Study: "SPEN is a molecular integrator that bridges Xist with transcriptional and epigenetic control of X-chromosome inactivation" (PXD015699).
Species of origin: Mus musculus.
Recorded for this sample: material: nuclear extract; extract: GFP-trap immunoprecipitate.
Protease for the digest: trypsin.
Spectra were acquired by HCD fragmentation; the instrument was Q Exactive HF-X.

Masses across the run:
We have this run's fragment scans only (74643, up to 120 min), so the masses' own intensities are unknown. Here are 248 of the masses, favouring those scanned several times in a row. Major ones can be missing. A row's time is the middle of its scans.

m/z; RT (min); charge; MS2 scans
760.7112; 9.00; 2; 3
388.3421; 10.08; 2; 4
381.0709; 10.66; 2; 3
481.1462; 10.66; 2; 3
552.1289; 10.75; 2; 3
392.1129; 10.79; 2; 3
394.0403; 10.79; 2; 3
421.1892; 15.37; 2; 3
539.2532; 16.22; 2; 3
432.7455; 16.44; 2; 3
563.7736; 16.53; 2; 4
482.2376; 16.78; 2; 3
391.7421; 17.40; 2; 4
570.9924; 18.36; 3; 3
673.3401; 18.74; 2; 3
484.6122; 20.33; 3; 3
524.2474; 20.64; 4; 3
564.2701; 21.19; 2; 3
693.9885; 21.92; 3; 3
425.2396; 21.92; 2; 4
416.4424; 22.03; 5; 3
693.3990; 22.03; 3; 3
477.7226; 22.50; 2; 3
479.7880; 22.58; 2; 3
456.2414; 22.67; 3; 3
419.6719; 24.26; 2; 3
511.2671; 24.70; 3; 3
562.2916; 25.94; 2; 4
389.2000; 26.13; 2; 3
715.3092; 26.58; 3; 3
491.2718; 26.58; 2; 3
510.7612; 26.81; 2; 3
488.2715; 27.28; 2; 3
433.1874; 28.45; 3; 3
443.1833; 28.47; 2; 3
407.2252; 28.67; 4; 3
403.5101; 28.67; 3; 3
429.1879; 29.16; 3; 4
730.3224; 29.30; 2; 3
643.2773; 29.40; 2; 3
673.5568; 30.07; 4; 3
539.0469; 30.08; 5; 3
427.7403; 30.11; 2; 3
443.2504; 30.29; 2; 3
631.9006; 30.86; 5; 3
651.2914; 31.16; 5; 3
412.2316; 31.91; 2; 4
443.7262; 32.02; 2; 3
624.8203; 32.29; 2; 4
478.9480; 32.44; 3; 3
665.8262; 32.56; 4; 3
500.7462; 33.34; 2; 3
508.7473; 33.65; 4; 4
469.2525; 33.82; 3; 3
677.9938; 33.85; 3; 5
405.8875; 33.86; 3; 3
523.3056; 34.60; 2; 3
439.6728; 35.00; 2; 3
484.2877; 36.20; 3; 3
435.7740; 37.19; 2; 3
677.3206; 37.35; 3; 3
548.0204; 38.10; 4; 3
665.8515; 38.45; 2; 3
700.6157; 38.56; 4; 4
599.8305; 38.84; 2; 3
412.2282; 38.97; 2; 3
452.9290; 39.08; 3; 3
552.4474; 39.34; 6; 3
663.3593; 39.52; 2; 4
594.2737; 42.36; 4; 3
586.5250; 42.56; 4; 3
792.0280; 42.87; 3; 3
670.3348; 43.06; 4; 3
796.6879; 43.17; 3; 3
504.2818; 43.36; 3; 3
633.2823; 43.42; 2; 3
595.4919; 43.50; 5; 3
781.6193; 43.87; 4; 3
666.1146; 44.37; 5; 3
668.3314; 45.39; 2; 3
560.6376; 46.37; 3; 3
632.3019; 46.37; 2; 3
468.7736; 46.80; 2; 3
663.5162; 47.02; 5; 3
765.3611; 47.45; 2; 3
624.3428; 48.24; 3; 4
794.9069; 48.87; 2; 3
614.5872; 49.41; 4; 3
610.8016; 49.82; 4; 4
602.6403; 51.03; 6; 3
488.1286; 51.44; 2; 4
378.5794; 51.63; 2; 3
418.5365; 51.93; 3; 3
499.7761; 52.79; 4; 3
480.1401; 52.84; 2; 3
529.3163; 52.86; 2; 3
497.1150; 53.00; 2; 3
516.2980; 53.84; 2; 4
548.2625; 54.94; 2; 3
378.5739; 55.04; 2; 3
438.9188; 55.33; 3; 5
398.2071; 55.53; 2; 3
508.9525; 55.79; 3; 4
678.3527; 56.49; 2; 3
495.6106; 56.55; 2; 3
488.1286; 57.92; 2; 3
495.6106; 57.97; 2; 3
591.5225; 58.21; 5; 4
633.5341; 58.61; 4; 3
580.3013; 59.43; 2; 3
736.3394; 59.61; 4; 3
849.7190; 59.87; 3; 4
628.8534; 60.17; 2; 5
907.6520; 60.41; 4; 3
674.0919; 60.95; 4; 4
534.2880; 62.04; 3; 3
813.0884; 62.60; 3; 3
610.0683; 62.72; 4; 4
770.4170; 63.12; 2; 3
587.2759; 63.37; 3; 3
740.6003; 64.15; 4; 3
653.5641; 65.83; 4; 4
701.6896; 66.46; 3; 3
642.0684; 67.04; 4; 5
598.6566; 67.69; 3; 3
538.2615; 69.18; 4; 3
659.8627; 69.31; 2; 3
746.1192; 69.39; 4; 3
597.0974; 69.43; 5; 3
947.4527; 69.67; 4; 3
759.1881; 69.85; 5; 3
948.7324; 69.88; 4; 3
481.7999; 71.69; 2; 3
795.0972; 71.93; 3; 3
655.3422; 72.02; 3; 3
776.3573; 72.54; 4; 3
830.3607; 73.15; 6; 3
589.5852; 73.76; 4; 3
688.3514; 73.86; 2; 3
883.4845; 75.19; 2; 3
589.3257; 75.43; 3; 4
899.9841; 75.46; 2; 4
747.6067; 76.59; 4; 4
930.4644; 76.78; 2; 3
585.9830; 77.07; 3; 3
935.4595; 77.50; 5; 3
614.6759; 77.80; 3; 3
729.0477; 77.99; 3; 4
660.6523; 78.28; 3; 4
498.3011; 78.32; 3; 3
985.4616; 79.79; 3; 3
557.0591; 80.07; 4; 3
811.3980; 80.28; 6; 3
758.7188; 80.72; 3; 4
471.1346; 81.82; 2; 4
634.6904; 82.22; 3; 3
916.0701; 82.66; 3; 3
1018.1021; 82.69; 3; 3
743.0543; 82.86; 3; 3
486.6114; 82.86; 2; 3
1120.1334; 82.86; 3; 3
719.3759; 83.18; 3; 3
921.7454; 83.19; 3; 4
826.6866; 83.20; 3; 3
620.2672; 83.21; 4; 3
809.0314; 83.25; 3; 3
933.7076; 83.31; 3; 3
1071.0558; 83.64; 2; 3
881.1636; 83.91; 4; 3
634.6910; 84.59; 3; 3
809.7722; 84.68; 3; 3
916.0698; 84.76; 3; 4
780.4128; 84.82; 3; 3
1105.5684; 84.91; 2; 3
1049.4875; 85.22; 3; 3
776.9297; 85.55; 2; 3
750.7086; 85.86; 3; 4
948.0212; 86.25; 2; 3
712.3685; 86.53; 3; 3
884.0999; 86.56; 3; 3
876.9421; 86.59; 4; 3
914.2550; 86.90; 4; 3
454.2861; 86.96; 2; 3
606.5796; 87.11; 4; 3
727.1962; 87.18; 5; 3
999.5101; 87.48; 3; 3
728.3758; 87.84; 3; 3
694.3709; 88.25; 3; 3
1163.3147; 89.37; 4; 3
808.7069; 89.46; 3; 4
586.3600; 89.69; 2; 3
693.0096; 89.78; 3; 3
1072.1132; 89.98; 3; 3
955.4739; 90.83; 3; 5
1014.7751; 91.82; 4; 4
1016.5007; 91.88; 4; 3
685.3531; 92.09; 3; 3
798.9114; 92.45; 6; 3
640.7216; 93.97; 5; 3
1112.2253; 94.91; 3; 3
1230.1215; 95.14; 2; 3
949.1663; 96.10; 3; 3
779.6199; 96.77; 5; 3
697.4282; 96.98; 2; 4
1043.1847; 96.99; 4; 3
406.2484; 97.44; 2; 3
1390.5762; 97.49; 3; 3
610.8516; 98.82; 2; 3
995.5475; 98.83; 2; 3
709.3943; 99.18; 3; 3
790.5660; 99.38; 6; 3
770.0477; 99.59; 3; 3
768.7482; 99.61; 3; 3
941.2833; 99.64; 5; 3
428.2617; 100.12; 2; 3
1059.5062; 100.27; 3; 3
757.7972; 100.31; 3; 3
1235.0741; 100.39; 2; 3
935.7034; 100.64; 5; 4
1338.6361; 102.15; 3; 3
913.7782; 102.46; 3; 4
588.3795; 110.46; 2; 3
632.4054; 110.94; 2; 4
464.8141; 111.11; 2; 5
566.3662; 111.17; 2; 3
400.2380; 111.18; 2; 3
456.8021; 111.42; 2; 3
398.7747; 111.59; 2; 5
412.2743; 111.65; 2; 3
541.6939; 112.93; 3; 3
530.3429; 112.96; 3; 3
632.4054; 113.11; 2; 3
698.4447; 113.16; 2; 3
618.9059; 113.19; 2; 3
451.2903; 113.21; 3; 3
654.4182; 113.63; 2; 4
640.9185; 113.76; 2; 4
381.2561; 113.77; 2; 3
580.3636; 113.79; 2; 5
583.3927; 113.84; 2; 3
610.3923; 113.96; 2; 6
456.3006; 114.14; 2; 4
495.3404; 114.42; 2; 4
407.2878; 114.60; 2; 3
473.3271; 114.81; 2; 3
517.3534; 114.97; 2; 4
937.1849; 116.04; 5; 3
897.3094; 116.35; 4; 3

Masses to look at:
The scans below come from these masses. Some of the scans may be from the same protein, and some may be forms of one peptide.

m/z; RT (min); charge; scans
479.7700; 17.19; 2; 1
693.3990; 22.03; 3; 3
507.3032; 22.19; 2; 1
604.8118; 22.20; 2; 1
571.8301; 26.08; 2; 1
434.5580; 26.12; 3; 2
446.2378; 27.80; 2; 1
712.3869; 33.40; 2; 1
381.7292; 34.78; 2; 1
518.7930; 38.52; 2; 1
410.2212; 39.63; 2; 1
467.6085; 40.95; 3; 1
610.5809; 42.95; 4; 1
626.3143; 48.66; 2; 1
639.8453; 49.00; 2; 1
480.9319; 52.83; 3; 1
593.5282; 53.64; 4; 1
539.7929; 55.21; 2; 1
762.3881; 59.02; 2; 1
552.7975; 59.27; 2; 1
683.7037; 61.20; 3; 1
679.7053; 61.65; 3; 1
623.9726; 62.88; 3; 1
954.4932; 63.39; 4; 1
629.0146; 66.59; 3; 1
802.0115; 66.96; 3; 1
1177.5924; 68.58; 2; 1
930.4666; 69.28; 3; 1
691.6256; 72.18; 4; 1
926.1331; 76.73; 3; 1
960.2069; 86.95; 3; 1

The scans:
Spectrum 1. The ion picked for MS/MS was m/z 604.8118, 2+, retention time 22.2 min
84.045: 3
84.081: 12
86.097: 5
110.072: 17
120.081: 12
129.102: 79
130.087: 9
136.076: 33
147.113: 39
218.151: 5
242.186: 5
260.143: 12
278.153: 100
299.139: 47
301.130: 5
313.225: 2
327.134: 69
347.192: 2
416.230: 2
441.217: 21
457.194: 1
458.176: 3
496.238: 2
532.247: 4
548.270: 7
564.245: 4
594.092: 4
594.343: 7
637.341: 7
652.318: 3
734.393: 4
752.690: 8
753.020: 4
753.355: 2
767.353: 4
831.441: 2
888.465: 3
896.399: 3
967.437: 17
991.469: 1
Rank 1: LKAEYQEEAK (confidence 0.99)
From: Desmoplakin (Dsp, E9Q557)
Fragment annotation: 129.102: y1-H2O, 147.113: y1, 136.076: immonium Y, 967.437: y8, 84.081: immonium K-NH3, 130.087: y1-NH3, 548.270: y9++, 242.186: b2, 86.097: immonium L/I, 218.151: y2, 767.353: y6, 896.399: y7, 84.045: immonium E-H2O, 313.225: b3, 347.192: y3, 496.238: b8++, 991.469: b8

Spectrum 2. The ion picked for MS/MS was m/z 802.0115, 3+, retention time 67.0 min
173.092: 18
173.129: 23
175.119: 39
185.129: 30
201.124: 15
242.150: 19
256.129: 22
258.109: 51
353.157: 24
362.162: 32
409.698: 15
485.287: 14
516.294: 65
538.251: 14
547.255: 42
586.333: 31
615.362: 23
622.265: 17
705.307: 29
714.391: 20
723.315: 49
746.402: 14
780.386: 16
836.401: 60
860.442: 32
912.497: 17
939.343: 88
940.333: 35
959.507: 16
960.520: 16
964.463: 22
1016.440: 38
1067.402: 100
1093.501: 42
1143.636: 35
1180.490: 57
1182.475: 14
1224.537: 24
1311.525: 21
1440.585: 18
Rank 1: HQNQNTIQEMLQNCS[-18.0106]DCLM[+15.9949]R (confidence 0.45) / HQNQNTIQEMLQNCSD[-18.0106]CLM[+15.9949]R (confidence 0.40)
The fragments leave the site open.
From: Desmoplakin (Dsp, E9Q557)
Fragment annotation under the best match: 1067.402: y9, 939.343: y8, 836.401: b7, 1180.490: y10, 258.109: int. QE, 723.315: b6, 1093.501: b9, 547.255: b9++, 175.119: y1, 362.162: b6++, 705.307: b6-H2O, 353.157: b6-H2O++, 1224.537: b10, 964.463: b8, 1311.525: y11, 242.150: int. IQ, 1440.585: y12, 622.265: b5, 409.698: b7-H2O++, 538.251: y4

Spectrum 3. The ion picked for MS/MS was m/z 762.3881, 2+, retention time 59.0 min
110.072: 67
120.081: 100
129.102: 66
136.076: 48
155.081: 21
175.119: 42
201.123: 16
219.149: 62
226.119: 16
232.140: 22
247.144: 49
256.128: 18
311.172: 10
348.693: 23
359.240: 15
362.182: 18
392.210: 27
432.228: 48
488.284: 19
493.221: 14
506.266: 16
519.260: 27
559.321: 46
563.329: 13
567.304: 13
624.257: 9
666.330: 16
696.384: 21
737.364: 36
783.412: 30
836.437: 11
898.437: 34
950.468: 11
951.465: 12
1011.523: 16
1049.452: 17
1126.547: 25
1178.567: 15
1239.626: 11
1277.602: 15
Rank 1: FVVNNNVAFSPGMK (confidence 0.99)
From: Rho GTPase-activating protein 11A (Arhgap11a, Q80Y19)
Fragment annotation: 120.081: immonium F, 129.102: y1-H2O, 219.149: a2, 247.144: b2, 432.228: y4, 737.364: y7, 519.260: y5, 666.330: y6, 1178.567: y11, 951.465: y9 iso1, 836.437: y8, 950.468: y9
Looks chimeric with: TGPMGHTYGFIDLDSHAEALR, 3+, precursor 763.36. Ions: 175.119: y1, 256.128: b3, 359.240: y3, 488.284: y4, 559.321: y5, 696.384: y6, 783.412: y7, 898.437: y8, 1011.523: y9, 1049.452: b10, 1126.547: y10, 1239.626: y11

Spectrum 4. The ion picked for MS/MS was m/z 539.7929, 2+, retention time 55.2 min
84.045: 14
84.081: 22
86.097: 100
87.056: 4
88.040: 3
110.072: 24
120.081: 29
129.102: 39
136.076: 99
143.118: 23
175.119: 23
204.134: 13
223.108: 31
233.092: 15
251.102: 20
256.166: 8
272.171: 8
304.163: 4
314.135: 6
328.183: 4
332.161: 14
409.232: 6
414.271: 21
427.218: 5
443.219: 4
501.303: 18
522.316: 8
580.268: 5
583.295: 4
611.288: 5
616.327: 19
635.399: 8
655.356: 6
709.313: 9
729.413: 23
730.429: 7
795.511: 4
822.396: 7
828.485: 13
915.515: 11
Rank 1: YSVLDSPLGK (confidence 0.99)
From: Methylated-DNA--protein-cysteine methyltransferase (Mgmt, P26187)
Fragment annotation: 86.097: immonium L/I, 136.076: immonium Y, 129.102: y1-H2O, 223.108: a2, 729.413: y7, 84.081: immonium K-NH3, 414.271: y4, 251.102: b2, 616.327: y6, 501.303: y5, 233.092: b2-H2O, 332.161: b3-H2O, 204.134: y2, 828.485: y8, 915.515: y9, 88.040: immonium D

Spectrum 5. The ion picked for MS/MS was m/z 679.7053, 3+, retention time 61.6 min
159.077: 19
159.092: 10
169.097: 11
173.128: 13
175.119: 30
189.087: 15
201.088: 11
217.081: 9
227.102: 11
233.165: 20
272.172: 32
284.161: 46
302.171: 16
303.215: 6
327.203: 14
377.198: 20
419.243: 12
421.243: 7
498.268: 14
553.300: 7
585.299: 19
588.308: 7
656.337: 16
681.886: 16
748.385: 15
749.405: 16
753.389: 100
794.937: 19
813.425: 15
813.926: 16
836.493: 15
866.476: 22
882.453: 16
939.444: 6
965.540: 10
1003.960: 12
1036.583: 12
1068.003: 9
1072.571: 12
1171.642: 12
Rank 1: STLFPEPTKAVLPASPEPR (confidence 0.99)
From: Chromosome alignment-maintaining phosphoprotein 1 (Champ1, Q8K327)
Fragment annotation: 753.389: y7, 284.161: b3-H2O, 272.172: y2, 175.119: y1, 866.476: y8, 377.198: y7++, 794.937: y15++, 585.299: y5, 159.077: int. AS, 302.171: b3, 656.337: y6, 681.886: y13++, 189.087: b2, 327.203: int. PTK, 498.268: y4, 1171.642: b11, 1072.571: b10, 1036.583: y10, 169.097: int. PA, 227.102: int. PE, 965.540: y9, 553.300: int. PEPTK

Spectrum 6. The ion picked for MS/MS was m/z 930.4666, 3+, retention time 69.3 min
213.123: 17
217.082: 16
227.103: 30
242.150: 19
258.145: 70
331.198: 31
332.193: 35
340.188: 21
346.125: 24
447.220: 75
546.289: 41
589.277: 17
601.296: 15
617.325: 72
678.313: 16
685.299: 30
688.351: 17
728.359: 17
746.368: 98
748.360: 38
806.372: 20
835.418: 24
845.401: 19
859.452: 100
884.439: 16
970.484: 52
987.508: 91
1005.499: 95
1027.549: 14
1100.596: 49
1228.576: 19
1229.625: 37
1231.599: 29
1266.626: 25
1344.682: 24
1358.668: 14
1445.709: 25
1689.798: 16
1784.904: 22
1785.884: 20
Rank 1: SAVFSDAQKAPELSEEIQLEAVDNAK (confidence 0.99)
From: Chromosome alignment-maintaining phosphoprotein 1 (Champ1, Q8K327)
Fragment annotation: 859.452: y8, 746.368: y7, 1005.499: b10, 987.508: y9, 447.220: y4, 617.325: y6, 258.145: b3, 970.484: y9-NH3, 1100.596: y10, 546.289: y5, 332.193: y3, 227.103: int. PE, 685.299: int. PELSEE, 1231.599: b12, 1266.626: y23++, 1445.709: y13, 1344.682: b13, 835.418: y15-H2O++, 346.125: int. SEE, 1784.904: y16, 340.188: int. PEL, 806.372: b8, 845.401: b16++, 242.150: int. IQ, 728.359: y7-H2O, 1689.798: b16, 217.082: int. SE, 884.439: y16-NH3++, 678.313: b7, 1358.668: y12

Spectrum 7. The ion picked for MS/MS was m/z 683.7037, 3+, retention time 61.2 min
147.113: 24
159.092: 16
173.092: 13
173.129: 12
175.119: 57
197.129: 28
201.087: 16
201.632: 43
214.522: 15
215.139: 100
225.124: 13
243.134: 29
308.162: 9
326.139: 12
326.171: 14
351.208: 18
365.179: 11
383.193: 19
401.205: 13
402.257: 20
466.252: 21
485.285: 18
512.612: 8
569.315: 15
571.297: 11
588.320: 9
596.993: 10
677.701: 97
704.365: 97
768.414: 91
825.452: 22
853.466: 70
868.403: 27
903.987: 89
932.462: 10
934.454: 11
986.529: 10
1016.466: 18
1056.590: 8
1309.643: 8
Rank 1: ELTGLKALYETELADARR (confidence 0.99)
From: Lamin-B1 (Lmnb1, P14733)
Fragment annotation: 215.139: a2, 704.365: y12++, 677.701: precursor-H2O+++, 768.414: y13++, 903.987: y16++, 853.466: y15++, 175.119: y1, 201.632: y3++, 243.134: b2, 466.252: y8++, 402.257: y3, 383.193: b4-H2O, 351.208: y6++, 569.315: y15+++, 326.171: b3-H2O, 401.205: b4, 225.124: b2-H2O, 571.297: y5-NH3, 588.320: y5

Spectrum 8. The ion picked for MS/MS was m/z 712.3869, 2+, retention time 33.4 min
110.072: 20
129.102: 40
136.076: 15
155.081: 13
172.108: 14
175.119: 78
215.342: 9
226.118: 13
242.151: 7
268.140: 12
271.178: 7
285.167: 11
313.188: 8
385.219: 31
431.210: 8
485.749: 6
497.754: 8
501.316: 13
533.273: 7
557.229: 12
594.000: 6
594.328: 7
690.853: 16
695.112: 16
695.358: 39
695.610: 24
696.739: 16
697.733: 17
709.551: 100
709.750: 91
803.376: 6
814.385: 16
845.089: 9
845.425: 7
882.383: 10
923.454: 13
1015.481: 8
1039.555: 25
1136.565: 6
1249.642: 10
Rank 1: RVEPGSPAEAAALR (confidence 0.90)
From: Na(+)/H(+) exchange regulatory cofactor NHE-RF2 (Nherf2, Q9JHL1)
Fragment annotation: 175.119: y1, 385.219: b3, 1039.555: y11, 501.316: y5, 923.454: b9, 1249.642: b13, 497.754: b10++, 271.178: y2-NH3, 533.273: b11++, 1136.565: b12

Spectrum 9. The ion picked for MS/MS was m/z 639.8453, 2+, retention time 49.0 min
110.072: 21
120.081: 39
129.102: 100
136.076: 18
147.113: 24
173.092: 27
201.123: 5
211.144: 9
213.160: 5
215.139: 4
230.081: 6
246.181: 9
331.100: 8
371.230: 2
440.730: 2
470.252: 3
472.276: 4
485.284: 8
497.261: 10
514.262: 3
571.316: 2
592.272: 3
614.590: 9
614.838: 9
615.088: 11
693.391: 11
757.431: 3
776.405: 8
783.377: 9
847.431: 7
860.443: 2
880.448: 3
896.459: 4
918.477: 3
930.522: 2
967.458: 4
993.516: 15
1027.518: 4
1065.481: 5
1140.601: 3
Rank 1: TALPLSPEHWK (confidence 0.99)
From: Chromosome alignment-maintaining phosphoprotein 1 (Champ1, Q8K327)
Fragment annotation: 129.102: y1-H2O, 173.092: b2, 147.113: y1, 110.072: immonium H, 993.516: y8, 497.261: y8++, 783.377: y6, 896.459: y7, 470.252: y3

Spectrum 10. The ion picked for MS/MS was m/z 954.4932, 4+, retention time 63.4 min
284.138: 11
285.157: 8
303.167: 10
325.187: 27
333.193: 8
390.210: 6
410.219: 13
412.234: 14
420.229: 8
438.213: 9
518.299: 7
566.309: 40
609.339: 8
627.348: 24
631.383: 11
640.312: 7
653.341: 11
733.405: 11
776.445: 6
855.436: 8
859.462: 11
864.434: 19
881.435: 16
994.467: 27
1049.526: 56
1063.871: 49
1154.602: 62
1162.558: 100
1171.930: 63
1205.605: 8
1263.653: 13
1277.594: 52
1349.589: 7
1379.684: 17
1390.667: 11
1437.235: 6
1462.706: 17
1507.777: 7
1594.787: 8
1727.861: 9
Rank 1: SSKPVQPMSPGPWKPIPSVSPGPWKPAPSMSTASWK (confidence 0.90)
From: Chromosome alignment-maintaining phosphoprotein 1 (Champ1, Q8K327)
Fragment annotation: 1162.558: y11, 1154.602: y22++, 1049.526: y20++, 566.309: int. PGPWK, 994.467: y9, 325.187: int. PVQ, 627.348: b6, 864.434: y16++, 1379.684: b13, 412.234: int. PWK, 284.138: int. PW, 859.462: b16++, 303.167: b3, 1727.861: y16, 438.213: int. PGPW, 855.436: b8, 285.157: b3-H2O, 420.229: y3, 609.339: b6-H2O, 333.193: y2, 1507.777: b14, 640.312: int. PVQPMS, 1437.235: y27++

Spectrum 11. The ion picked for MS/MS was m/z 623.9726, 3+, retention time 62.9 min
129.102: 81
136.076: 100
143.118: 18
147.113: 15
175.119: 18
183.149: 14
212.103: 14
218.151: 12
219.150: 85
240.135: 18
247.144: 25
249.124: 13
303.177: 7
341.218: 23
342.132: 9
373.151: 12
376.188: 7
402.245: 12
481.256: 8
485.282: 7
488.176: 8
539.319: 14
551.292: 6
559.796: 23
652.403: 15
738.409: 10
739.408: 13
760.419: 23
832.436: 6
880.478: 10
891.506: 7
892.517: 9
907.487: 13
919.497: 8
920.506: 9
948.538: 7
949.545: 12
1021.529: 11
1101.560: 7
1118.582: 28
Rank 1: FVEFNDPNFGDELKAK (confidence 0.99)
From: Transformation/transcription domain-associated protein (Trrap, A0A1D5RLL4)
Fragment annotation: 219.150: a2, 129.102: y1-H2O, 1118.582: y10, 247.144: b2, 559.796: y10++, 760.419: y7, 147.113: y1, 907.487: y8, 218.151: y2, 1021.529: y9, 376.188: b3, 1101.560: y10-NH3

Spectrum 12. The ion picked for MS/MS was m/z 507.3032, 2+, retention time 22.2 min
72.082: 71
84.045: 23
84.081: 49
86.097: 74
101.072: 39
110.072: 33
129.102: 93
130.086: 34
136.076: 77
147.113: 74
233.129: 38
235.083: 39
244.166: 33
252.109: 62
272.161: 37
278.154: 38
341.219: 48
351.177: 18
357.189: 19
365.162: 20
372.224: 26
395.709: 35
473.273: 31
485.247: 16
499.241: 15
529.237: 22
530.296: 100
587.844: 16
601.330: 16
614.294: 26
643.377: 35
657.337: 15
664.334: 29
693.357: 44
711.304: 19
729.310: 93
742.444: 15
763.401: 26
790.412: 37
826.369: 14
Rank 1: SALVSSKPPK (confidence 0.99)
From: Chromosome alignment-maintaining phosphoprotein 1 (Champ1, Q8K327)
Fragment annotation: 129.102: y1-H2O, 86.097: immonium L/I, 147.113: y1, 72.082: immonium V, 84.081: immonium K-NH3, 341.219: y3, 272.161: b3, 643.377: y6, 130.086: y1-NH3, 244.166: y2, 742.444: y7

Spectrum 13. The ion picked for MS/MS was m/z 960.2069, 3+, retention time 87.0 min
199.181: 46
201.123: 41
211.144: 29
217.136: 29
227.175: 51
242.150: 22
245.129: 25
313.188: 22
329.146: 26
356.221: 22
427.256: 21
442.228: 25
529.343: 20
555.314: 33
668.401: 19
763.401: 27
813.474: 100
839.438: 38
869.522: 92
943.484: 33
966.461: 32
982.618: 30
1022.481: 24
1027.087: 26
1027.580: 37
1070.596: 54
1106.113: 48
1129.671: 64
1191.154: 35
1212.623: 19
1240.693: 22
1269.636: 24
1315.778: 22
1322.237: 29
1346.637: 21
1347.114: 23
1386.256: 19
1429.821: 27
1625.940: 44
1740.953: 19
Rank 1: LLEAQLASGGVVDPVNSVFLPKDVALAR (confidence 0.99)
From: Desmoplakin (Dsp, E9Q557)
Fragment annotation: 813.474: y15++, 869.522: y8, 1129.671: y10, 1070.596: y21++, 227.175: b2, 1106.113: y22++, 199.181: a2, 1625.940: y15, 1027.580: y20++ iso1, 555.314: b5, 982.618: y9, 211.144: int. LP, 1429.821: y13, 329.146: int. EAQ, 1027.087: y20++, 442.228: int. LEAQ, 356.221: b3, 242.150: int. QL, 1315.778: y12, 313.188: int. AQL, 427.256: b4, 529.343: y5, 1740.953: y16, 668.401: b6

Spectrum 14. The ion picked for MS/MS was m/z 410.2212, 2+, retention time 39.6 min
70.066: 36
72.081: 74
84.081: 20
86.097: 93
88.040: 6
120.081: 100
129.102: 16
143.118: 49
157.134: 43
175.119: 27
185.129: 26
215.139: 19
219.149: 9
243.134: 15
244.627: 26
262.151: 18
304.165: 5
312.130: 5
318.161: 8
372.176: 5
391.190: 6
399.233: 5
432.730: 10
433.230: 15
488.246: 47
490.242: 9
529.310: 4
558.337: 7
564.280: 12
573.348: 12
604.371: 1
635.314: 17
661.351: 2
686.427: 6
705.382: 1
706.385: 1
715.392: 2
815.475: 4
Rank 1: ALFPESR (confidence 0.99)
From: Chromosome alignment-maintaining phosphoprotein 1 (Champ1, Q8K327)
Fragment annotation: 120.081: immonium F, 86.097: immonium L/I, 488.246: y4, 157.134: a2, 70.066: immonium P, 175.119: y1, 185.129: b2, 244.627: y4++, 262.151: y2, 635.314: y5, 318.161: y5++, 391.190: y3

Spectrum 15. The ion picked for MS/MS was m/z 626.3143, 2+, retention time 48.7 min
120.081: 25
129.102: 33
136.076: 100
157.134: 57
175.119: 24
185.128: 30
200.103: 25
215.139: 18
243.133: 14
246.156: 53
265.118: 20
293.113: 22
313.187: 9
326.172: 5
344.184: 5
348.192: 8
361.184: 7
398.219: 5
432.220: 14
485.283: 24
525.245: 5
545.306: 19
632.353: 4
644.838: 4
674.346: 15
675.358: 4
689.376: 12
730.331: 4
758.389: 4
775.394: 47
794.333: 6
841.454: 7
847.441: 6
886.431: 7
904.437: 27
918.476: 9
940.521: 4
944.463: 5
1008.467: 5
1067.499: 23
Rank 1: ALYETELADAR (confidence 0.99)
From: Lamin-B1 (Lmnb1, P14733)
Fragment annotation: 136.076: immonium Y, 157.134: a2, 246.156: y2, 775.394: y7, 185.128: b2, 904.437: y8, 175.119: y1, 1067.499: y9, 293.113: int. YE, 265.118: int. YE-CO, 545.306: y5, 215.139: int. EL-CO, 674.346: y6, 243.133: int. EL, 432.220: y4, 348.192: b3, 361.184: y3, 886.431: y8-H2O, 326.172: int. TEL-H2O, 344.184: int. TEL, 525.245: y9-H2O++

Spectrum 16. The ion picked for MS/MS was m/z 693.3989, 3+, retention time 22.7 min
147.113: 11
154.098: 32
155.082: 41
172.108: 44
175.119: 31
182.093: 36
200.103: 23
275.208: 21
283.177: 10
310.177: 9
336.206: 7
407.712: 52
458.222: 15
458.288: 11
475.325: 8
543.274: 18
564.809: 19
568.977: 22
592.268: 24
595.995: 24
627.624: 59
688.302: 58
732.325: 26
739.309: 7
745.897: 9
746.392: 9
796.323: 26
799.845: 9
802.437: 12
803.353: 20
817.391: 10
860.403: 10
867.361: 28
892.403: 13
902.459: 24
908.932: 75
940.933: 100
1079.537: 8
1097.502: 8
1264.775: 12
Rank 1: unidentified

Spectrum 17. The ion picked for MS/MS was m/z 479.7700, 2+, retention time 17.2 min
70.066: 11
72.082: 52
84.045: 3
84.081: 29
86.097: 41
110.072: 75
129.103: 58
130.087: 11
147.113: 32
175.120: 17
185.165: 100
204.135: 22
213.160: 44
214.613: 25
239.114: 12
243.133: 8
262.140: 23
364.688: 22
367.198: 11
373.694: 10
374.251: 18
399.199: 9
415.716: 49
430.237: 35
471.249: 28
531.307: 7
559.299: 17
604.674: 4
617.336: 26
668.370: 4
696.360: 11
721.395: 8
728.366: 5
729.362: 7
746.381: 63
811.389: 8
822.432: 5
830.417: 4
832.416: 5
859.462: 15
Rank 1: VLEQDKAR (confidence 0.85)
From: Desmoplakin (Dsp, E9Q557)
Fragment annotation: 185.165: a2, 746.381: y6, 72.082: immonium V, 213.160: b2, 86.097: immonium L/I, 430.237: y7++, 84.081: immonium K-NH3, 617.336: y5, 364.688: y6-H2O++, 374.251: y3, 175.120: y1, 859.462: y7, 696.360: b6-NH3, 373.694: y6++, 243.133: int. LE, 729.362: y6-NH3, 728.366: y6-H2O, 84.045: immonium E-H2O

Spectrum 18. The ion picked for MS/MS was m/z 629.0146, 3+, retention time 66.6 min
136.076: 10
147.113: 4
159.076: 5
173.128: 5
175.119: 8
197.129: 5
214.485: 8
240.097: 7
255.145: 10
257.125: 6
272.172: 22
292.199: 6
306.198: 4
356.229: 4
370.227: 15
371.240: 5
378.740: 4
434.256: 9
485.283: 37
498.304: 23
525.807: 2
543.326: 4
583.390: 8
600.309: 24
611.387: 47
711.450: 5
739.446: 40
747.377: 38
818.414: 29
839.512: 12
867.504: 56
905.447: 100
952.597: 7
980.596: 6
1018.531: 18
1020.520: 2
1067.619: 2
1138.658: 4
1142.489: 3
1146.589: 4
Rank 1: VRELLQQISAFDNVPR (confidence 0.99)
From: Cell growth-regulating nucleolar protein (Lyar, Q08288)
Fragment annotation: 905.447: y8, 867.504: b7, 611.387: b5, 739.446: b6, 747.377: y6, 485.283: y4, 818.414: y7, 600.309: y5, 498.304: b4, 272.172: y2, 1018.531: y9, 370.227: b6++, 839.512: a7, 255.145: y2-NH3, 434.256: b7++, 175.119: y1, 583.390: a5, 952.597: a8, 980.596: b8, 257.125: int. QQ, 159.076: int. SA, 197.129: int. VP, 711.450: a6, 371.240: y3, 1146.589: y10, 1138.658: b10, 306.198: b5++, 1067.619: b9

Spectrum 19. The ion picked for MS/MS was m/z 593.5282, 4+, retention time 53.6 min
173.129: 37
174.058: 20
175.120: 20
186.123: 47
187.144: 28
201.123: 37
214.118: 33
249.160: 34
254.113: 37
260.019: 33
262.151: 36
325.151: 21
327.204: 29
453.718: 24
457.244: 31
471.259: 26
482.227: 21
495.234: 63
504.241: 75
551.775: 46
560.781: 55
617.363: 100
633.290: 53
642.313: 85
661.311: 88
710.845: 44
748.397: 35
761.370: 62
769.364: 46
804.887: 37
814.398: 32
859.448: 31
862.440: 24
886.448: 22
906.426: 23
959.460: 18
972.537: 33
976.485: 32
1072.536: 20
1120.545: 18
Rank 1: LSSEMNTSTVNSAREELMESR (confidence 0.90)
From: Lamin-B1 (Lmnb1, P14733)
Fragment annotation: 661.311: y11++, 761.370: y13++, 551.775: y9-H2O++, 710.845: y12++, 201.123: b2, 173.129: a2, 804.887: y14++, 262.151: y2, 175.120: y1, 1120.545: y9

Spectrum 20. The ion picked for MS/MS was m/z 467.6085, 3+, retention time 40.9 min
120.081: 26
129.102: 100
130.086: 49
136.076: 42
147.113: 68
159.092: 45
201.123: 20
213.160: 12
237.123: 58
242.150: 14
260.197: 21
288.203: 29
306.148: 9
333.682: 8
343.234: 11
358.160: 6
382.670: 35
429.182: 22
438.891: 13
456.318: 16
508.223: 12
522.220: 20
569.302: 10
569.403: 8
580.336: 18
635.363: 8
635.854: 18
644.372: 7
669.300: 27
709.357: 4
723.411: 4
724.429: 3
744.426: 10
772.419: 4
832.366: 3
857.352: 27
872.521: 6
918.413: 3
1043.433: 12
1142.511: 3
Rank 1: IQSSLKDLQLQK (confidence 0.98)
From: Desmoplakin (Dsp, E9Q557)
Fragment annotation: 129.102: y1-H2O, 147.113: y1, 130.086: y1-NH3, 635.854: y11-NH3++, 580.336: y10++, 242.150: b2, 744.426: y6, 635.363: y11-H2O++, 644.372: y11++, 872.521: y7, 772.419: b7

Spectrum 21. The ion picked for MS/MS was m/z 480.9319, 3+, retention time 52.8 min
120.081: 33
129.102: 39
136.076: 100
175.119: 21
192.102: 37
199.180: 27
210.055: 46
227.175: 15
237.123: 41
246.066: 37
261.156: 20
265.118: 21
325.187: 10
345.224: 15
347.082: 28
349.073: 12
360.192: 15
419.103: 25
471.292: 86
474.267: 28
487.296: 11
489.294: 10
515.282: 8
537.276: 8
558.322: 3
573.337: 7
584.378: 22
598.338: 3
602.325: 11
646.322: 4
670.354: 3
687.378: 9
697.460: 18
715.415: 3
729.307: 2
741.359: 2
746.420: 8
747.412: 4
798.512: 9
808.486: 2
Rank 1: LIEVNGQNVEGLR (confidence 0.99)
From: Na(+)/H(+) exchange regulatory cofactor NHE-RF2 (Nherf2, Q9JHL1)
Fragment annotation: 474.267: y4, 199.180: a2, 175.119: y1, 345.224: y3, 227.175: b2, 687.378: y6, 573.337: y5, 670.354: y6-NH3
Looks chimeric with: YTIIPLNK, 2+, precursor 481.29. Ions: 261.156: y2, 265.118: b2, 471.292: y4, 584.378: y5, 697.460: y6, 798.512: y7

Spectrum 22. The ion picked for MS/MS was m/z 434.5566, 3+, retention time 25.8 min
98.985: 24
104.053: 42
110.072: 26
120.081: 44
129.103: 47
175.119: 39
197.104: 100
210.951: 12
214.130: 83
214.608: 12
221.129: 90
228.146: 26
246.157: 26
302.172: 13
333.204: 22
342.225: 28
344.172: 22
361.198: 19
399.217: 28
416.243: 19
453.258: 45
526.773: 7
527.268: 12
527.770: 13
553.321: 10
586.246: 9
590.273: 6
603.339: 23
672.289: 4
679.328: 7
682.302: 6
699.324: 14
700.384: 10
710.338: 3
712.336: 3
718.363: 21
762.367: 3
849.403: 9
Rank 1: RAPQMDWNRK (confidence 0.90)
From: Na(+)/H(+) exchange regulatory cofactor NHE-RF2 (Nherf2, Q9JHL1)
Fragment annotation: 129.103: y1-H2O, 453.258: b4, 104.053: immonium M, 228.146: b2, 603.339: y4, 718.363: y5, 699.324: b6, 302.172: y4++, 849.403: y6, 682.302: b6-NH3

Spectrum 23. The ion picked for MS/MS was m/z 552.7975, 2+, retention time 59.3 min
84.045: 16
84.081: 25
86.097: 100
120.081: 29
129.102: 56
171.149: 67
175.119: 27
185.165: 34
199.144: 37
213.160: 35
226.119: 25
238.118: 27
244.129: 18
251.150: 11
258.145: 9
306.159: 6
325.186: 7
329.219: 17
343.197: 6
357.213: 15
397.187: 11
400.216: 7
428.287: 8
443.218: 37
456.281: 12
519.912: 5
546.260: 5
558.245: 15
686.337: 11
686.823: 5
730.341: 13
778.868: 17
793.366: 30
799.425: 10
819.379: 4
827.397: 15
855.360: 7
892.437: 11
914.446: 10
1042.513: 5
Rank 1: VIVPNMEFR (confidence 0.40)
From: Exportin-2 (Cse1l, Q9ERK4), if the peptide is right
Fragment annotation: 86.097: immonium L/I, 213.160: b2, 185.165: a2, 793.366: y6, 120.081: immonium F, 175.119: y1, 84.045: immonium E-H2O, 892.437: y7, 397.187: y6++
Looks chimeric with: VVVSGLPPSGSWQDLKDHMR, 4+, precursor 552.79. Ions: 199.144: b2, 306.159: y2, 443.218: y3, 558.245: y4, 686.337: y5, 799.425: y6, 914.446: y7, 1042.513: y8

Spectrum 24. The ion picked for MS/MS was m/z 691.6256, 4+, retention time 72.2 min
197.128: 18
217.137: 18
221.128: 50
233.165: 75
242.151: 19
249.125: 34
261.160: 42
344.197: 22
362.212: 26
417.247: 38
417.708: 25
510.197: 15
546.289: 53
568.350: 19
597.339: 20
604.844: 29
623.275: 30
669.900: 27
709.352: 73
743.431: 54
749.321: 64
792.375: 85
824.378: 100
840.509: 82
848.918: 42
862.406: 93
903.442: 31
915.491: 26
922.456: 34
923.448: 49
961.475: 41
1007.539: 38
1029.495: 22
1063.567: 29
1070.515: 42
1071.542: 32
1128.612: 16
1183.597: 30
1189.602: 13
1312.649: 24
Rank 1: FLTFLQDGEVQFLQEKPAQQLRK (confidence 0.90)
From: Transformation/transcription domain-associated protein (Trrap, A0A1D5RLL4)
Fragment annotation: 840.509: y7, 233.165: a2, 743.431: y12++, 261.160: b2, 1007.539: y17++, 922.456: b8, 604.844: y10-NH3++, 669.900: y11++, 362.212: b3, 344.197: b3-H2O
Looks chimeric with: AYRDADGLVIDQHEIFVDYELER, 4+, precursor 692.34. Ions: 417.247: y3, 546.289: y4, 709.352: y5, 749.321: b7, 824.378: y6, 862.406: b8, 923.448: y7, 961.475: b9, 1070.515: y8, 1183.597: y9, 1312.649: y10

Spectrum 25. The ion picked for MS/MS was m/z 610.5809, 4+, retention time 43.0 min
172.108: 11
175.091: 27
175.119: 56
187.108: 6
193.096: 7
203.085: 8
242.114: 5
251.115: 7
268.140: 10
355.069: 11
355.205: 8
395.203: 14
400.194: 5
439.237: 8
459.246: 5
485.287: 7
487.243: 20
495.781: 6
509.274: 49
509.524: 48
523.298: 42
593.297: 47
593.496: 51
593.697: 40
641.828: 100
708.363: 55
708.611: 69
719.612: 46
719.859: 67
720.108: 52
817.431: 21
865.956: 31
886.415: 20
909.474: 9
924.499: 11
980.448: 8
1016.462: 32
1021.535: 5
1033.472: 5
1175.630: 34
Rank 1: RPTPAVSPGSWKPGPPGSPRPWK (confidence 0.90)
From: Chromosome alignment-maintaining phosphoprotein 1 (Champ1, Q8K327)
Fragment annotation: 523.298: b5, 1175.630: y11, 865.956: y16++, 817.431: y15++, 924.499: y8, 909.474: y17++, 355.205: b3

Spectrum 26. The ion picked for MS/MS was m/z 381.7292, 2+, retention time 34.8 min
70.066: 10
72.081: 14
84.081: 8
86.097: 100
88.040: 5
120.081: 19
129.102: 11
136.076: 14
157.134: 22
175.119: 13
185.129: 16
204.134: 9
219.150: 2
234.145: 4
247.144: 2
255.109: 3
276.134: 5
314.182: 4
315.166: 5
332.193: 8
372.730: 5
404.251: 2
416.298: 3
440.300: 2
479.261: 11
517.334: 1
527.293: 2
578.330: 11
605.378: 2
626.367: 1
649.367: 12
Rank 1: IAVFQGK (confidence 0.99)
From: Serum response factor-binding protein 1 (Srfbp1, Q9CZ91)
Fragment annotation: 86.097: immonium L/I, 157.134: a2, 120.081: immonium F, 185.129: b2, 72.081: immonium V, 649.367: y6, 129.102: y1-H2O, 479.261: y4, 578.330: y5, 204.134: y2, 84.081: immonium K-NH3, 332.193: y3, 315.166: y3-NH3, 276.134: int. FQ, 314.182: y3-H2O, 219.150: int. VF-CO, 247.144: int. VF

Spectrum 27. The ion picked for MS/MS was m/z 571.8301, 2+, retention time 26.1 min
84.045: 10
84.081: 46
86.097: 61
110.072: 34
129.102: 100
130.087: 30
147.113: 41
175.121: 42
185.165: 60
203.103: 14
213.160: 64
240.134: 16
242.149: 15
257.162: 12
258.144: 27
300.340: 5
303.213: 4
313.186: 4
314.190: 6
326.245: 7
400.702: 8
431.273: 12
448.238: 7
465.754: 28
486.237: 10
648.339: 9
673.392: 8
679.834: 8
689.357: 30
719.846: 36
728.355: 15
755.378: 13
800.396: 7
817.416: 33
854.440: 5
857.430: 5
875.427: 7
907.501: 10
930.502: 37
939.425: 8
Rank 1: VLLQEEGARK (confidence 0.99)
From: Desmoplakin (Dsp, E9Q557)
Fragment annotation: 129.102: y1-H2O, 213.160: b2, 86.097: immonium L/I, 185.165: a2, 84.081: immonium K-NH3, 147.113: y1, 930.502: y8, 817.416: y7, 130.087: y1-NH3, 689.357: y6, 465.754: y8++, 242.149: int. LQ, 431.273: y4, 84.045: immonium E-H2O, 400.702: y7-NH3++, 326.245: b3, 800.396: y7-NH3, 303.213: y2

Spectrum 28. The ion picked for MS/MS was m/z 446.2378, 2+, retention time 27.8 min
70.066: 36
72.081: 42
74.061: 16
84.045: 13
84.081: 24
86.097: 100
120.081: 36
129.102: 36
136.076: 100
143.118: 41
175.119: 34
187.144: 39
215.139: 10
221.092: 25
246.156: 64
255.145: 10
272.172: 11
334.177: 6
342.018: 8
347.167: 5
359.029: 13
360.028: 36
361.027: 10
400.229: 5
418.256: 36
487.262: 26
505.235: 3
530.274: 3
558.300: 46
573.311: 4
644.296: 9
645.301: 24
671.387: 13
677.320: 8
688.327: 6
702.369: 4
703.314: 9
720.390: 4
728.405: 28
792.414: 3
Rank 1: YGLASQPR (confidence 0.99)
From: Elongator complex protein 3 (Elp3, Q9CZX0)
Fragment annotation: 136.076: immonium Y, 86.097: immonium L/I, 558.300: y5, 70.066: immonium P, 175.119: y1, 728.405: y7, 487.262: y4, 221.092: b2, 84.045: immonium Q-NH3, 671.387: y6, 272.172: y2, 255.145: y2-NH3, 334.177: b3, 400.229: y3

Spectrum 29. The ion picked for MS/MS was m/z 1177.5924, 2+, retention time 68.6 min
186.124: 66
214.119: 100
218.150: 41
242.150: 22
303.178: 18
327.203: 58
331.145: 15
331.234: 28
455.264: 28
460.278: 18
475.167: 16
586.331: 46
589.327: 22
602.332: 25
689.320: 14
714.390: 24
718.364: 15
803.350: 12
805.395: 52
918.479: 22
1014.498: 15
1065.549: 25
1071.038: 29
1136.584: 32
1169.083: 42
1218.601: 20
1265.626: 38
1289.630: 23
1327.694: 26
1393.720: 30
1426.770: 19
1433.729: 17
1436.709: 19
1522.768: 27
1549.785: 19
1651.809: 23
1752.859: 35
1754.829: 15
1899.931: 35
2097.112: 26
Rank 1: NVLQFTEEKEAFISEEEIAK (confidence 0.99)
From: Chromosome alignment-maintaining phosphoprotein 1 (Champ1, Q8K327)
Fragment annotation: 214.119: b2, 186.124: a2, 327.203: b3, 805.395: y7, 1169.083: precursor-NH3++, 218.150: y2, 1265.626: y11, 1752.859: y15, 1899.931: y16, 1136.584: y10, 1393.720: y12, 1071.038: y18++, 455.264: b4, 331.234: y3, 1522.768: y13, 602.332: b5, 1065.549: y9, 1289.630: b11, 1651.809: y14, 918.479: y8, 242.150: int. LQ, 1218.601: b10, 1549.785: b13, 1436.709: b12, 460.278: y4, 475.167: int. SEEE, 1014.498: y17++, 718.364: y6

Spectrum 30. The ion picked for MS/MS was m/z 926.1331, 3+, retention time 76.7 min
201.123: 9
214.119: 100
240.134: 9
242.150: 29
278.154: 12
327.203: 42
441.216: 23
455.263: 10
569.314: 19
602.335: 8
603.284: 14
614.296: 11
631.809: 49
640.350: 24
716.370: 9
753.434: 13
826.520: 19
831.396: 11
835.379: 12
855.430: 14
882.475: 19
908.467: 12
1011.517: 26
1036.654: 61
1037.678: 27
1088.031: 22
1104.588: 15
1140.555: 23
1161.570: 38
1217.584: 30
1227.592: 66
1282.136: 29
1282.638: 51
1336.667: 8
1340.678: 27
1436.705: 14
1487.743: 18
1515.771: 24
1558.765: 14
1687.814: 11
Compared with scan 29, the neutral mass is about 422.21 Da heavier. Shared peaks include scan 29's b2, b3, b4, b5 and b12. Shifted by that mass: scan 29's y2 to 640.350 (y5 here), y3 to 753.434 (y6 here), y4 to 882.475 (y7 here), y6 to 1140.555 (y9 here), y7 to 1227.592 (y10 here).
Rank 1: NVLQFTEEKEAFISEEEIAKYMK (confidence 0.99)
From: Chromosome alignment-maintaining phosphoprotein 1 (Champ1, Q8K327)
Fragment annotation: 214.119: b2, 1227.592: y10, 1282.638: y21++ iso1, 327.203: b3, 1161.570: y19++, 1282.136: y21++, 242.150: int. LQ, 1340.678: y11, 1011.517: y8, 640.350: y5, 1140.555: y9, 441.216: y3, 1088.031: y18++, 882.475: y7, 569.314: y4, 1487.743: y12, 1436.705: b12, 753.434: y6, 908.467: y15++, 278.154: y2, 1687.814: y14, 614.296: y10++, 455.263: b4, 201.123: int. IS, 602.335: b5

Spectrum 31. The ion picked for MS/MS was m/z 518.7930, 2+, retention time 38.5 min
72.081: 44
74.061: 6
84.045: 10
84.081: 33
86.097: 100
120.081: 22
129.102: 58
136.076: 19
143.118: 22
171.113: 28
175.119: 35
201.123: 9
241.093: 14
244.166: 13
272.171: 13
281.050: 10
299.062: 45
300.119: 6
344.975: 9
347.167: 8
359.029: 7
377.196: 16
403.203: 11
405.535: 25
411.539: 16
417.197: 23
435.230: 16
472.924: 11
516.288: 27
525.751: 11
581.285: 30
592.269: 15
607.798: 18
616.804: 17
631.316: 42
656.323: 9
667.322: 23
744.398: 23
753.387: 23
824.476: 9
Relative to scan 5, this peptide measures about 1000.52 Da lighter. Shared peaks include that scan's y1, y2, y6, y7 and y7++.
Rank 1: AVLPASPEPR (confidence 0.99)
From: Chromosome alignment-maintaining phosphoprotein 1 (Champ1, Q8K327)
Fragment annotation: 86.097: immonium L/I, 72.081: immonium V, 175.119: y1, 171.113: b2, 753.387: y7, 143.118: a2, 377.196: y7++, 272.171: y2, 84.045: immonium E-H2O, 656.323: y6

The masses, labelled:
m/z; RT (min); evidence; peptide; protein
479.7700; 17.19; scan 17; VLEQDKAR; Dsp
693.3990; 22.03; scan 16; unknown; -
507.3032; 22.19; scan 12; SALVSSKPPK; Champ1
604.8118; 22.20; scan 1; LKAEYQEEAK; Dsp
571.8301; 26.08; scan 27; VLLQEEGARK; Dsp
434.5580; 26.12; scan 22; RAPQMDWNRK; Nherf2
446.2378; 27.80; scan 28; YGLASQPR; Elp3
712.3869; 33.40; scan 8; RVEPGSPAEAAALR; Nherf2
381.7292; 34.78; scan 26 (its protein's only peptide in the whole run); IAVFQGK; Srfbp1 (rests on one peptide)
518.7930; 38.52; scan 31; AVLPASPEPR; Champ1
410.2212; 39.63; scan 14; ALFPESR; Champ1
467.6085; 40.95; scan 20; IQSSLKDLQLQK; Dsp
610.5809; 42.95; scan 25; RPTPAVSPGSWKPGPPGSPRPWK; Champ1
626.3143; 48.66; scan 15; ALYETELADAR; Lmnb1
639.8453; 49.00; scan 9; TALPLSPEHWK; Champ1
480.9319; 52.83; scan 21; LIEVNGQNVEGLR; Nherf2
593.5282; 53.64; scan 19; LSSEMNTSTVNSAREELMESR; Lmnb1
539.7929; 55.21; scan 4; YSVLDSPLGK; Mgmt
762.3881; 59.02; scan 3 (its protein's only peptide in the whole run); FVVNNNVAFSPGMK; Arhgap11a (rests on one peptide)
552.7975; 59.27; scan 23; VIVPNMEFR (only a guess); Cse1l, if the peptide is right
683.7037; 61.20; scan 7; ELTGLKALYETELADARR; Lmnb1
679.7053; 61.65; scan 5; STLFPEPTKAVLPASPEPR; Champ1
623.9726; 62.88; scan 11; FVEFNDPNFGDELKAK; Trrap
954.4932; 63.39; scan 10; SSKPVQPMSPGPWKPIPSVSPGPWKPAPSMSTASWK; Champ1
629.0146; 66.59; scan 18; VRELLQQISAFDNVPR; Lyar
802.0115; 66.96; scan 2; HQNQNTIQEMLQNCS[-18.0106]DCLM[+15.9949]R (site uncertain); Dsp
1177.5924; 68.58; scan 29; NVLQFTEEKEAFISEEEIAK; Champ1
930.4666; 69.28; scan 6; SAVFSDAQKAPELSEEIQLEAVDNAK; Champ1
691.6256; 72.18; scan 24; FLTFLQDGEVQFLQEKPAQQLRK; Trrap
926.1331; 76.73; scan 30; NVLQFTEEKEAFISEEEIAKYMK; Champ1
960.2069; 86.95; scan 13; LLEAQLASGGVVDPVNSVFLPKDVALAR; Dsp

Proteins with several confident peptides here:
- Scans 1, 2, 13, 17, 20 and 27: 6 peptides of Desmoplakin (Dsp, E9Q557). These scans cover residues 77-96, 1188-1197, 1342-1351, 1571-1582, 1833-1840 and 2136-2163 of its 2883 residues.
- Scans 5, 6, 9, 10, 12, 14, 25, 29, 30 and 31: 10 peptides of Chromosome alignment-maintaining phosphoprotein 1 (Champ1, Q8K327). These scans cover residues 210-219, 292-314, 326-361, 389-399, 518-536, 539-545, 556-581 and 671-693 of its 802 residues.
- Scans 7, 15 and 19: 3 peptides of Lamin-B1 (Lmnb1, P14733). These scans cover residues 75-92 and 278-298 of its 588 residues.
- Scans 8, 21 and 22: 3 peptides of Na(+)/H(+) exchange regulatory cofactor NHE-RF2 (Nherf2, Q9JHL1). These scans cover residues 38-51, 196-208 and 321-330 of its 337 residues.
- Scans 11 and 24: 2 peptides of Transformation/transcription domain-associated protein (Trrap, A0A1D5RLL4). These scans cover residues 69-91 and 1757-1772 of its 3859 residues.